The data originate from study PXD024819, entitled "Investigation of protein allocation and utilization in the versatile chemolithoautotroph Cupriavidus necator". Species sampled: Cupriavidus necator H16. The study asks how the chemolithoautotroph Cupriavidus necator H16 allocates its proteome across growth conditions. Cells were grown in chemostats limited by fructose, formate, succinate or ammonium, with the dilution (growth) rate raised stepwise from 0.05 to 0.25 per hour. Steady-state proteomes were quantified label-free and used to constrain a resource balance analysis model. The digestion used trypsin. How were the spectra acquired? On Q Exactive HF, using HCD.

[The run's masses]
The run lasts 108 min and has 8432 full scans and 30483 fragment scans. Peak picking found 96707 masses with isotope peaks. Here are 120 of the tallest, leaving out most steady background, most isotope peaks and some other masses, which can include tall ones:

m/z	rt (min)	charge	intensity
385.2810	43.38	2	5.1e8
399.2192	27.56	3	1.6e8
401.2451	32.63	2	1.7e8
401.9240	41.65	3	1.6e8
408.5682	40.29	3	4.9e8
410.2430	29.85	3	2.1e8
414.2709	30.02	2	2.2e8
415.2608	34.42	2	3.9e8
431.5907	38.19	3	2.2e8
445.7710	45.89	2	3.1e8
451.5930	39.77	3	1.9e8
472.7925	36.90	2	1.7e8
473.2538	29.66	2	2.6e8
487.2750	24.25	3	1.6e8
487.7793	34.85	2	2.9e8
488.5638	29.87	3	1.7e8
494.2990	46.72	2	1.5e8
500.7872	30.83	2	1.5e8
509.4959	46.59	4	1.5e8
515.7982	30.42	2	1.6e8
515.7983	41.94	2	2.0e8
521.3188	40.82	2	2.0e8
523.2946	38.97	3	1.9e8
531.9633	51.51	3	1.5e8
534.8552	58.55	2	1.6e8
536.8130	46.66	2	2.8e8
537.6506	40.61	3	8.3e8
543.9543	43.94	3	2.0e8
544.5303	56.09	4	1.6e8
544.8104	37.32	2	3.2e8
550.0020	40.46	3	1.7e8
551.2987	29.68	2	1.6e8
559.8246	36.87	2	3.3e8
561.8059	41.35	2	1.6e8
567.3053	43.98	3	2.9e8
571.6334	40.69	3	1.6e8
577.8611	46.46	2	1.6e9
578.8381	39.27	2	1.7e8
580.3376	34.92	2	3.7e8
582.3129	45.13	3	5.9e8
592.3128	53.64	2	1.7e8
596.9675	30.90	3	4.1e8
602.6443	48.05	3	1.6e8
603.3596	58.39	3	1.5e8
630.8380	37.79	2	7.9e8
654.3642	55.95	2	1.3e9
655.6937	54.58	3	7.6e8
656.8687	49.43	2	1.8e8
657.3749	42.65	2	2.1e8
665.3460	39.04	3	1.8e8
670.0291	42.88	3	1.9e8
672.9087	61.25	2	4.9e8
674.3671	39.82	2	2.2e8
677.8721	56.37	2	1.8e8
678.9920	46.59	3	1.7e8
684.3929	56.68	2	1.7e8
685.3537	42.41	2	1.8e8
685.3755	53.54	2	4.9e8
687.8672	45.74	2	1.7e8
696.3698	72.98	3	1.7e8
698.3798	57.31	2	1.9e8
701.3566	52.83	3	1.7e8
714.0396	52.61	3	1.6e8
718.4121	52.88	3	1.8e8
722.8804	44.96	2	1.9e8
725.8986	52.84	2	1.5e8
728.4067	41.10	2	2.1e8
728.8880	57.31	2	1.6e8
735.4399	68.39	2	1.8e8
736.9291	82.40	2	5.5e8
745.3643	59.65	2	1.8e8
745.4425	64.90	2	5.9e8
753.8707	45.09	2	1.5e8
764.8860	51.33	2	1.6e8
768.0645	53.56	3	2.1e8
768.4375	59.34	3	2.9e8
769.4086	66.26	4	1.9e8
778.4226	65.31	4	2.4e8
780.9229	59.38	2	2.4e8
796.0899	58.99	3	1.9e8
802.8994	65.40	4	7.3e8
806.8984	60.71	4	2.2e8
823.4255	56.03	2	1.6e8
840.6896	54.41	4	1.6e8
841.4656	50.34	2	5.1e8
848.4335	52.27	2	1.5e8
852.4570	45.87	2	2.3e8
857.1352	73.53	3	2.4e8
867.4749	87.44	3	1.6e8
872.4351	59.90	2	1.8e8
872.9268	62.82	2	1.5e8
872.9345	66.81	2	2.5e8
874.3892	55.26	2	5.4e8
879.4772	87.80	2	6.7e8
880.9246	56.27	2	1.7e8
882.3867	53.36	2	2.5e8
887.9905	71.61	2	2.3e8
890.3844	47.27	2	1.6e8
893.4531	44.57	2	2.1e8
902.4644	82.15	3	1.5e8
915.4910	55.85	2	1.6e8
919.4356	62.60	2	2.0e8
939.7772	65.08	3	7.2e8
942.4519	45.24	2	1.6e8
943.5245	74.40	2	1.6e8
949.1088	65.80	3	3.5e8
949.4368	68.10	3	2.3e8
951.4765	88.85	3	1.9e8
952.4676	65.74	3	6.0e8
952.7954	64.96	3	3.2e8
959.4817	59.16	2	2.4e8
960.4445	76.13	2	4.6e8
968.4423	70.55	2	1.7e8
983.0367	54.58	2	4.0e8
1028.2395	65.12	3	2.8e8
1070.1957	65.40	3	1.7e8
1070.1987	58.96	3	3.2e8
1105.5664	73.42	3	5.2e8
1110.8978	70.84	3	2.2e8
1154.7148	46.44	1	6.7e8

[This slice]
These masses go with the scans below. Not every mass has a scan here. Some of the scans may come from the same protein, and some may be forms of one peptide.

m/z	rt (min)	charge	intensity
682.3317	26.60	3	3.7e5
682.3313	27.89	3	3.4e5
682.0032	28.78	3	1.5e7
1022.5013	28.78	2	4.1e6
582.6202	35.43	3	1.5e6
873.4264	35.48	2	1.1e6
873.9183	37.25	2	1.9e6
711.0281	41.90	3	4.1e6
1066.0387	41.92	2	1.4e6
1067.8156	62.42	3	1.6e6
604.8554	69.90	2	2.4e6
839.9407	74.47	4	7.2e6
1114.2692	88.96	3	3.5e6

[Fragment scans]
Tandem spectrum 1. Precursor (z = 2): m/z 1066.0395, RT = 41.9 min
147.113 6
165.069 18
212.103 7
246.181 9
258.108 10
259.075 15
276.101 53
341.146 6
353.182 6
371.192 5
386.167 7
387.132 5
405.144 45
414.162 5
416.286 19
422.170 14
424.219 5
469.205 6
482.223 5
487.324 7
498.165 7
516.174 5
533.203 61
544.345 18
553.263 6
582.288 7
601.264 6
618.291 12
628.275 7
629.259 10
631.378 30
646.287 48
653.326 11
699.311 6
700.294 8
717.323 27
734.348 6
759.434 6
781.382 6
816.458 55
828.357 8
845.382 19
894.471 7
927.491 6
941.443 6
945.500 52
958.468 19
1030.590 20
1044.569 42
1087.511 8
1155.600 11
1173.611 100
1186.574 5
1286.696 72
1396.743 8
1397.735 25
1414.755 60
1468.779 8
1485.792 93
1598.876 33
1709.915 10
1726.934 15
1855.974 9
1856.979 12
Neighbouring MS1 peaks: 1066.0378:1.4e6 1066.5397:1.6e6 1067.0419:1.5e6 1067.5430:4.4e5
Shortlist:
1. M[Oxidation]QEQLAQIEVEGQSGAGLVK - high
Explained peaks:
147.113: y1
212.103: b2-CH4SO
246.181: y2
258.108: int QE
259.075: b2-NH3
276.101: b2
341.146: b3-CH4SO
353.182: int EQL-H2O
371.192: int EQL
386.167: int QEQ
387.132: b3-H2O
405.144: b3
416.286: y4
469.205: b4-CH4SO
487.324: y5
516.174: b4-NH3
533.203: b4
544.345: y6
582.288: b5-CH4SO
618.291: a5
628.275: b5-H2O
629.259: b5-NH3
631.378: y7
646.287: b5
653.326: b6-CH4SO
699.311: b6-H2O
700.294: b6-NH3
717.323: b6
759.434: y8
781.382: b7-CH4SO
816.458: y9
828.357: b7-NH3
845.382: b7
894.471: b8-CH4SO
927.491: y10-H2O
941.443: b8-NH3
945.500: y10
958.468: b8
1044.569: y11
1087.511: b9
1155.600: y12-H2O
1173.611: y12
1186.574: b10
1286.696: y13
1396.743: y14-H2O
1397.735: y14-NH3
1414.755: y14
1485.792: y15
1598.876: y16
1709.915: y17-NH3
1726.934: y17
1855.974: y18
1856.979: y18+i

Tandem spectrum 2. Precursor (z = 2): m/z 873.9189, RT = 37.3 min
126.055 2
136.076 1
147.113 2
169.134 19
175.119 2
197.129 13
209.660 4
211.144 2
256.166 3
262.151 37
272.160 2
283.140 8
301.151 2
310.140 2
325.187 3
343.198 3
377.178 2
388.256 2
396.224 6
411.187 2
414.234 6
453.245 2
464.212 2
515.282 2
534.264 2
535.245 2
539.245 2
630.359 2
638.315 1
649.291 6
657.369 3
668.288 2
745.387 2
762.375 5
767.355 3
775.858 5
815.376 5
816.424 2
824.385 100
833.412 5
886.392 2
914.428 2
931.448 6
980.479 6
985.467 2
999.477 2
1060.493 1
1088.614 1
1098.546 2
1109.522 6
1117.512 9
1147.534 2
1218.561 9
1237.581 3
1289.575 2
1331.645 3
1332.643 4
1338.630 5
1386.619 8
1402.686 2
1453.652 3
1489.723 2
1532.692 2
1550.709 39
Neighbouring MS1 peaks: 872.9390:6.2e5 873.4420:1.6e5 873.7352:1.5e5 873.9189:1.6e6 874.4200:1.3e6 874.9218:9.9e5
Shortlist:
1. VPPDTQEFAINASN[Deamidated]SR - high
Explained peaks:
169.134: a2
175.119: y1
197.129: b2
262.151: y2
310.140: int PPD
377.178: y3
411.187: int PPDT
464.212: y4
535.245: y5
539.245: int PPDTQ
638.315: b6
649.291: y6
668.288: int PPDTQE
762.375: y7
767.355: b7
775.858: y14^2
815.376: y15-H2O^2
824.385: y15^2
833.412: y8
914.428: b8
980.479: y9
985.467: b9
1098.546: b10
1109.522: y10
1237.581: y11
1338.630: y12
1453.652: y13
1532.692: y14-H2O
1550.709: y14

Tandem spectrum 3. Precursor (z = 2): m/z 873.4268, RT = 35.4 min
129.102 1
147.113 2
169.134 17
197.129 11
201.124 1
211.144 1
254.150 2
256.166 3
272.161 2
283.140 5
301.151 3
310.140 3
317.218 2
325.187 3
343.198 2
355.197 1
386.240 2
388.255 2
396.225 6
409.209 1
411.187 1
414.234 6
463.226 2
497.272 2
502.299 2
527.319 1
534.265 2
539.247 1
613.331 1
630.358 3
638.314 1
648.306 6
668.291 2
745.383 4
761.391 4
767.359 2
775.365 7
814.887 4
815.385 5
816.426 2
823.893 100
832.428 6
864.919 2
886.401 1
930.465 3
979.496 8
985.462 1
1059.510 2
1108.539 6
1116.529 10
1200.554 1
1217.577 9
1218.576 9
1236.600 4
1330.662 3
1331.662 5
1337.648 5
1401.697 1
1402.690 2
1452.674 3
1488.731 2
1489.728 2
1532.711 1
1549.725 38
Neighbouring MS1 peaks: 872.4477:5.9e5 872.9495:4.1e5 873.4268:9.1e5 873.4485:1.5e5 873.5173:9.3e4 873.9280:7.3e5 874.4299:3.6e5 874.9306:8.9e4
Against scan 2, the neutral mass is about 0.98 Da lighter. The peaks in common include scan 2's b2, b6, b7 and b9. Shifted by that mass: that scan's y4 to 463.226, y5 to 534.265, y6 to 648.306, y7 to 761.391, y8 to 832.428.
Shortlist:
1. VPPDTQEFAINASNSR - high
Explained peaks:
169.134: a2
197.129: b2
310.140: int PPD
409.209: b4
411.187: int PPDT
463.226: y4
534.265: y5
539.247: int PPDTQ
638.314: b6
648.306: y6
668.291: int PPDTQE
761.391: y7
767.359: b7
775.365: y14^2
814.887: y15-H2O^2
815.385: y15-H2O^2+i
823.893: y15^2
832.428: y8
864.919: precursor-NH3^2
979.496: y9
985.462: b9
1108.539: y10
1236.600: y11
1337.648: y12
1452.674: y13
1532.711: y14-NH3
1549.725: y14
Another precursor seems to contribute: AAISALTGENADQNAGIK (2+), giving y1 147.113, b3 256.166, y3 317.218, b4 343.198, y4 388.255, b5 414.234, y5 502.299, b6 527.319, y6 630.358, y7 745.383, y8 816.426, y9 930.465, y10 1059.510, y11 1116.529, y12 1217.577, y13 1330.662, y14 1401.697, y15 1488.731

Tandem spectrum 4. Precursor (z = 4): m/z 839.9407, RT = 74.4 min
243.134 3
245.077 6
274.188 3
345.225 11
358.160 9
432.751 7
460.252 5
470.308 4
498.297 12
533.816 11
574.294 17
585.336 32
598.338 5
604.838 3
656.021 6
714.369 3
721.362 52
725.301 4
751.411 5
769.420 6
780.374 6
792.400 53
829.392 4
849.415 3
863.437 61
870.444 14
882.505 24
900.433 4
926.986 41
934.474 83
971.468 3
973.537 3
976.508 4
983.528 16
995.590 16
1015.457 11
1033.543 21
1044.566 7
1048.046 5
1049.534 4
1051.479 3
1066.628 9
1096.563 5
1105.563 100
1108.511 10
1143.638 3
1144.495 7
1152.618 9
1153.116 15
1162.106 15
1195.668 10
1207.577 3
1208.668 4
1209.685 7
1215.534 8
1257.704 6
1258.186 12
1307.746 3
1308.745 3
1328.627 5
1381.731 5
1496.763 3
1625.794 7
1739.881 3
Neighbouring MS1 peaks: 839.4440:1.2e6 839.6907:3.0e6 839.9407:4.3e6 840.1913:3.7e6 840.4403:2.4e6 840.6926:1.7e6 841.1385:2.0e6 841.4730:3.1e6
Shortlist:
1. RVTIDPSLLAEGEDKDLLEDLVAAAFNDAVR with an M+1 precursor - high
Explained peaks:
243.134: int LE
245.077: int ED
274.188: y2
345.225: y3
358.160: int LED
432.751: b8-H2O^2
460.252: y4
470.308: b4
498.297: b9^2
533.816: b10^2
574.294: y5
585.336: b5
598.338: b11^2
656.021: b18^3
721.362: y6
751.411: b7-H2O
769.420: b7
792.400: y7
863.437: y8
870.444: b16^2
882.505: b8
926.986: b17^2
934.474: y9
983.528: b18^2
995.590: b9
1033.543: y10
1048.046: b19^2
1066.628: b10
1096.563: b20-H2O^2
1105.563: b20^2
1162.106: b21^2
1195.668: b11
1381.731: b13
1496.763: b14
1739.881: b16

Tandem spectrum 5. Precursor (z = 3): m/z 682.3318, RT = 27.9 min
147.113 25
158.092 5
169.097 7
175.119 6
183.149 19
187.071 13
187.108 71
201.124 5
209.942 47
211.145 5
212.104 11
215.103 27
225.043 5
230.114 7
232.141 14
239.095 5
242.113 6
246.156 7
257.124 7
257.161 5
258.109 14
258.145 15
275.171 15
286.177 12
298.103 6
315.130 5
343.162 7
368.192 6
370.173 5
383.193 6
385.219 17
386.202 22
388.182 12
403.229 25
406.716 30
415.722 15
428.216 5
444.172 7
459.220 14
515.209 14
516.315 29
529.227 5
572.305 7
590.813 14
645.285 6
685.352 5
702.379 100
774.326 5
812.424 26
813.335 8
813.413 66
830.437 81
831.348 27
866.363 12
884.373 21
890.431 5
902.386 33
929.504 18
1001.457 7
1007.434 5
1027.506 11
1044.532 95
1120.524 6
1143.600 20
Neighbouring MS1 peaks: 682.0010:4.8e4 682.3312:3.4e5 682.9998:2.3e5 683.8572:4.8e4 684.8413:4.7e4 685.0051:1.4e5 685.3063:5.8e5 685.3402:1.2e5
Shortlist:
1. ASTQAGEEGAVN[Deamidated]VQGEIQQK - high
Explained peaks:
147.113: y1
187.071: int GE
187.108: int VN[Deamidated]-CO
212.104: int TQ-H2O
215.103: int VN[Deamidated]
230.114: int TQ
242.113: b3-H2O
257.124: int QQ
257.161: y2-H2O
258.109: int AGE
258.145: y2-NH3
275.171: y2
315.130: int QGE
343.162: int N[Deamidated]VQ
370.173: b4-H2O
385.219: y3-H2O
386.202: y3-NH3
388.182: b4
403.229: y3
406.716: y7-H2O^2
415.722: y7^2
428.216: int QGEI
459.220: b5
516.315: y4
572.305: y10^2
645.285: b7
685.352: y6-NH3
702.379: y6
774.326: b8
812.424: y7-H2O
813.335: b9-H2O
813.413: y7-NH3
830.437: y7
831.348: b9
884.373: b10-H2O
902.386: b10
929.504: y8
1001.457: b11
1027.506: y9-NH3
1044.532: y9
1143.600: y10

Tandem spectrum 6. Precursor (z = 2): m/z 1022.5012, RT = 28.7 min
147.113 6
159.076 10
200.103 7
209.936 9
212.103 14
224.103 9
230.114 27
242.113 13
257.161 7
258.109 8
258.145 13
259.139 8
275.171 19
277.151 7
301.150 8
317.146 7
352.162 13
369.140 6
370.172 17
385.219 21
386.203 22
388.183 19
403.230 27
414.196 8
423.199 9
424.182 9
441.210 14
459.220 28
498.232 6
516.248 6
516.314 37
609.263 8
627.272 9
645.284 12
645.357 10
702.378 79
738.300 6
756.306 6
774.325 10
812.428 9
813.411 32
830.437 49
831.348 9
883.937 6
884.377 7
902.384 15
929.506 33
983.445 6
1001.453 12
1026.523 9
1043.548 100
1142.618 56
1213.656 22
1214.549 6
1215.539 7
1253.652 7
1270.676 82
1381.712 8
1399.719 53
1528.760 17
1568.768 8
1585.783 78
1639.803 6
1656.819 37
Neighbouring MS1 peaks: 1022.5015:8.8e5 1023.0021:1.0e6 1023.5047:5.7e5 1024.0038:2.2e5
Against scan 5, the neutral mass is about 0.99 Da lighter. Shared peaks include that scan's b11, y1, y2, y3, y4, y6, y7 and y8. Moved by the same mass: that scan's y9 to 1043.548, y10 to 1142.618.
Shortlist:
1. ASTQAGEEGAVNVQGEIQQK - high
Explained peaks:
147.113: y1
159.076: b2
200.103: int QA
212.103: int TQ-H2O
230.114: int TQ
242.113: b3-H2O
257.161: y2-H2O
258.109: int AGE
258.145: y2-NH3
275.171: y2
301.150: int TQA
317.146: int STQ
370.172: b4-H2O
385.219: y3-H2O
386.203: y3-NH3
388.183: b4
403.230: y3
414.196: int VQGE
441.210: b5-H2O
459.220: b5
498.232: b6-H2O
516.314: y4
627.272: b7-H2O
645.284: b7
645.357: y5
702.378: y6
774.325: b8
812.428: y7-H2O
813.411: y7-NH3
830.437: y7
831.348: b9
883.937: y17-H2O^2
884.377: b10-H2O
902.384: b10
929.506: y8
983.445: b11-H2O
1001.453: b11
1026.523: y9-NH3
1043.548: y9
1142.618: y10
1213.656: y11
1253.652: y12-NH3
1270.676: y12
1381.712: y13-H2O
1399.719: y13
1528.760: y14
1568.768: y15-NH3
1585.783: y15
1639.803: y16-NH3
1656.819: y16

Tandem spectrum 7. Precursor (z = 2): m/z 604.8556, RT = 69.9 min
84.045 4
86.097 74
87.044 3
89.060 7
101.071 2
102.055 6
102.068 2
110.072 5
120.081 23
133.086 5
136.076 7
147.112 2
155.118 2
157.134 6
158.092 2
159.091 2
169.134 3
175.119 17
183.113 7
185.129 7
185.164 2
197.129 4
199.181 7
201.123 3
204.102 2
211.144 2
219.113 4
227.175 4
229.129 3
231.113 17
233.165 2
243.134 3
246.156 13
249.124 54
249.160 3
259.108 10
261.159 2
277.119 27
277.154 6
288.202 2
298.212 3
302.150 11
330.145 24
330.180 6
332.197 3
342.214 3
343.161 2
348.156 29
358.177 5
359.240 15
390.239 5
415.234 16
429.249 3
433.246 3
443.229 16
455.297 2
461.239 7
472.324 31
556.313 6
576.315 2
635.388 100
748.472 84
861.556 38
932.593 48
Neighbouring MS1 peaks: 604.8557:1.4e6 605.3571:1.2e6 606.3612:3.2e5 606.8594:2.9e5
Shortlist:
1. EFALLYLLAR - high
Explained peaks:
84.045: imm E-H2O
86.097: imm L/I
102.055: a1
120.081: imm F
136.076: imm Y
157.134: int AL-CO
158.092: y1-NH3
175.119: y1
185.129: int AL
199.181: int LL-CO
219.113: int FA
227.175: int LL
229.129: y2-NH3
246.156: y2
249.124: a2
249.160: int LY-CO
259.108: b2-H2O
277.119: b2
277.154: int LY
298.212: int ALL
330.145: b3-H2O
332.197: int FAL
342.214: y3-NH3
348.156: b3
359.240: y3
390.239: int LLY
433.246: a4
443.229: b4-H2O
455.297: y4-NH3
461.239: b4
472.324: y4
556.313: b5-H2O
635.388: y5
748.472: y6
861.556: y7
932.593: y8

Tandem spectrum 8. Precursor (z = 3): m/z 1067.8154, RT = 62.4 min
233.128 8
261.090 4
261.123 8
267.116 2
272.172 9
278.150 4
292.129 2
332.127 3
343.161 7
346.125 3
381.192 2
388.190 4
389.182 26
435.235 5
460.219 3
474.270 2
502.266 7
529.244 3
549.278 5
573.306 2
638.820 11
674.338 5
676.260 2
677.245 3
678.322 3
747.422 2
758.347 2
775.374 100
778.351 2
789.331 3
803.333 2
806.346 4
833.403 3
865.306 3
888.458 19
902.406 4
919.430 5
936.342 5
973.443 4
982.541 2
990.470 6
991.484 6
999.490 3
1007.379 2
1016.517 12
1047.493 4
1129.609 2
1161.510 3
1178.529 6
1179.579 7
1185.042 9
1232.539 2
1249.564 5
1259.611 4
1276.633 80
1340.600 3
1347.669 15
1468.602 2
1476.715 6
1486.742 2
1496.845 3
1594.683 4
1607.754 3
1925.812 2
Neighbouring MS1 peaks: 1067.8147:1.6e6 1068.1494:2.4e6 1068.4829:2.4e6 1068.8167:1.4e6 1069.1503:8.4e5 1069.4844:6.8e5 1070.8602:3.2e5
Shortlist:
1. VNEWGGYLAGMASEEMEAPYQIPENYPR - high
Explained peaks:
233.128: int PY-CO
261.090: int EM
261.123: int PY
272.172: y2
292.129: int YQ
332.127: int MEA
343.161: b3
346.125: int SEE
388.190: y6^2
389.182: int PYQ
435.235: y3
460.219: int APYQ
502.266: int PYQI
529.244: b4
549.278: y4
638.820: y10^2
674.338: y11^2
678.322: y5
758.347: y6-NH3
775.374: y6
778.351: a7
806.346: b7
888.458: y7
902.406: b8-NH3
919.430: b8
973.443: b9-NH3
990.470: b9
999.490: y8-NH3
1016.517: y8
1047.493: b10
1161.510: b11-NH3
1178.529: b11
1179.579: y9
1232.539: b12-NH3
1249.564: b12
1259.611: y10-NH3
1276.633: y10
1347.669: y11
1476.715: y12
1594.683: b15
1607.754: y13
1925.812: b18

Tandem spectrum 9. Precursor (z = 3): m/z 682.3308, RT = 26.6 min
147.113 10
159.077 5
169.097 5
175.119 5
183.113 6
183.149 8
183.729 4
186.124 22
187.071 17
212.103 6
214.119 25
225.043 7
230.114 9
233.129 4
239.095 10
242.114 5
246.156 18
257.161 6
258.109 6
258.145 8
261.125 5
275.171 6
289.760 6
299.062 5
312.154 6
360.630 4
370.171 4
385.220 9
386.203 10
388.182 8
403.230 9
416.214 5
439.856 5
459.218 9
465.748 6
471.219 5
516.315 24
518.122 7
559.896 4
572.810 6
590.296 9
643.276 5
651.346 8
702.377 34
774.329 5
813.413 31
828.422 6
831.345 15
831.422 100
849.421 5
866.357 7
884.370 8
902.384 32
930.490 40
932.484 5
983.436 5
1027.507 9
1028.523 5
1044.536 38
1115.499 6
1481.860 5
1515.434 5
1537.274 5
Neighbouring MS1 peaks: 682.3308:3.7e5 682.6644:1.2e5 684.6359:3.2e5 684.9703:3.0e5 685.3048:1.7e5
The same precursor as scan 5. A modification may sit on another residue here, which would move the fragments between the two sites. Recurring here: that scan's b9, b10, y1, y2, y3, y4, y6 and y9.
Shortlist:
1. ASTQAGEEGAVNVQ[Deamidated]GEIQQK - high
Explained peaks:
147.113: y1
159.077: b2
186.124: int VN-CO
187.071: int GE
212.103: int TQ-H2O
214.119: int VN
230.114: int TQ
242.114: b3-H2O
257.161: y2-H2O
258.109: int AGE
258.145: y2-NH3
275.171: y2
370.171: b4-H2O
385.220: y3-H2O
386.203: y3-NH3
388.182: b4
403.230: y3
416.214: y7^2
459.218: b5
465.748: y8^2
516.315: y4
702.377: y6
774.329: b8
813.413: y7-H2O
831.345: b9
831.422: y7
884.370: b10-H2O
902.384: b10
930.490: y8
983.436: b11-H2O
1027.507: y9-NH3
1044.536: y9
1115.499: b12

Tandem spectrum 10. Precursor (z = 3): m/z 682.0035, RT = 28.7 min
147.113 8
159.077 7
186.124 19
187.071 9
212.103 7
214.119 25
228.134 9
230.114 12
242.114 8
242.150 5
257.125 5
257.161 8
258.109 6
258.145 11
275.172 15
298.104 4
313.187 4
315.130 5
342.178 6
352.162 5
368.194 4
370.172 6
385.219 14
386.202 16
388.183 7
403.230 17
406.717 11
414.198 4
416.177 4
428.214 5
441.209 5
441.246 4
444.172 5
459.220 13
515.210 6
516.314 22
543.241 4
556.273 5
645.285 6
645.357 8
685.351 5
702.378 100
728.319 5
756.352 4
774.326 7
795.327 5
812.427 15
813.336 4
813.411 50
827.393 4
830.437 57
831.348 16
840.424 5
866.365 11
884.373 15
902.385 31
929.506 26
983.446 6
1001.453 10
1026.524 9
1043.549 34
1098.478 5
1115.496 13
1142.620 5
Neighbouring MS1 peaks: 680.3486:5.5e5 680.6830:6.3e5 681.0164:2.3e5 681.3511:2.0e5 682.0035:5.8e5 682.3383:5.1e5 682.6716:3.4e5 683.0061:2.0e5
Same neutral mass as scan 6, in a different charge state and at about the same time. Recurring here: scan 6's y3, y4, y5, y6, y7, y8, y9 and y10.
Shortlist:
1. ASTQAGEEGAVNVQGEIQQK - high
Explained peaks:
147.113: y1
159.077: b2
186.124: int VN-CO
187.071: int GE
212.103: int TQ-H2O
214.119: int VN
228.134: int VQ
230.114: int TQ
242.114: b3-H2O
242.150: int IQ
257.125: int QQ
257.161: y2-H2O
258.109: int AGE
258.145: y2-NH3
275.172: y2
313.187: int VNV
315.130: int QGE
342.178: int NVQ
370.172: b4-H2O
385.219: y3-H2O
386.202: y3-NH3
388.183: b4
403.230: y3
406.717: y7-H2O^2
414.198: int VQGE
428.214: int QGEI
441.209: b5-H2O
441.246: int VNVQ
459.220: b5
516.314: y4
645.285: b7
645.357: y5
685.351: y6-NH3
702.378: y6
774.326: b8
812.427: y7-H2O
813.336: b9-H2O
813.411: y7-NH3
830.437: y7
831.348: b9
884.373: b10-H2O
902.385: b10
929.506: y8
983.446: b11-H2O
1001.453: b11
1026.524: y9-NH3
1043.549: y9
1098.478: b12-NH3
1115.496: b12
1142.620: y10

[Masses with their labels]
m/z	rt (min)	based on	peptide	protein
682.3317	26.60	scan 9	ASTQAGEEGAVNVQ[Deamidated]GEIQQK	fbp3
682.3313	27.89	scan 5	ASTQAGEEGAVN[Deamidated]VQGEIQQK	fbp3
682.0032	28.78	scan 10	ASTQAGEEGAVNVQGEIQQK	fbp3
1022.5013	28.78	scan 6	ASTQAGEEGAVNVQGEIQQK	fbp3
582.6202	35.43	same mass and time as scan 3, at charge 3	VPPDTQEFAINASNSR	fbp3
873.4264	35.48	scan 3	VPPDTQEFAINASNSR	fbp3
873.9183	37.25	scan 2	VPPDTQEFAINASN[Deamidated]SR	fbp3
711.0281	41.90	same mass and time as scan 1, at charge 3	M[Oxidation]QEQLAQIEVEGQSGAGLVK	Nucleoid-associated protein E6A55_12250 (A0AAE6DGS0)
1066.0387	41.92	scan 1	M[Oxidation]QEQLAQIEVEGQSGAGLVK	Nucleoid-associated protein E6A55_12250 (A0AAE6DGS0)
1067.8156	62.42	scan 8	VNEWGGYLAGMASEEMEAPYQIPENYPR	fbp3
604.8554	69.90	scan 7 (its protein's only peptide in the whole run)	EFALLYLLAR	Response regulator (Q0K0P2) (rests on one peptide)
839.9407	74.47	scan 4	RVTIDPSLLAEGEDKDLLEDLVAAAFNDAVR with an M+1 precursor	Nucleoid-associated protein E6A55_12250 (A0AAE6DGS0)
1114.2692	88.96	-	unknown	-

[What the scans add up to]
- Scans 1 and 4: 2 peptides of Nucleoid-associated protein E6A55_12250 (E6A55_12250, A0AAE6DGS0). These scans cover residues 23-42 and 53-83 of its 110 residues.
- Scans 2, 3, 5, 6, 8, 9 and 10: 3 peptides of Fructose-1,6-bisphosphatase class 1 3 (fbp3, P19912). These scans cover residues 57-76, 88-115 and 208-223 of its 364 residues.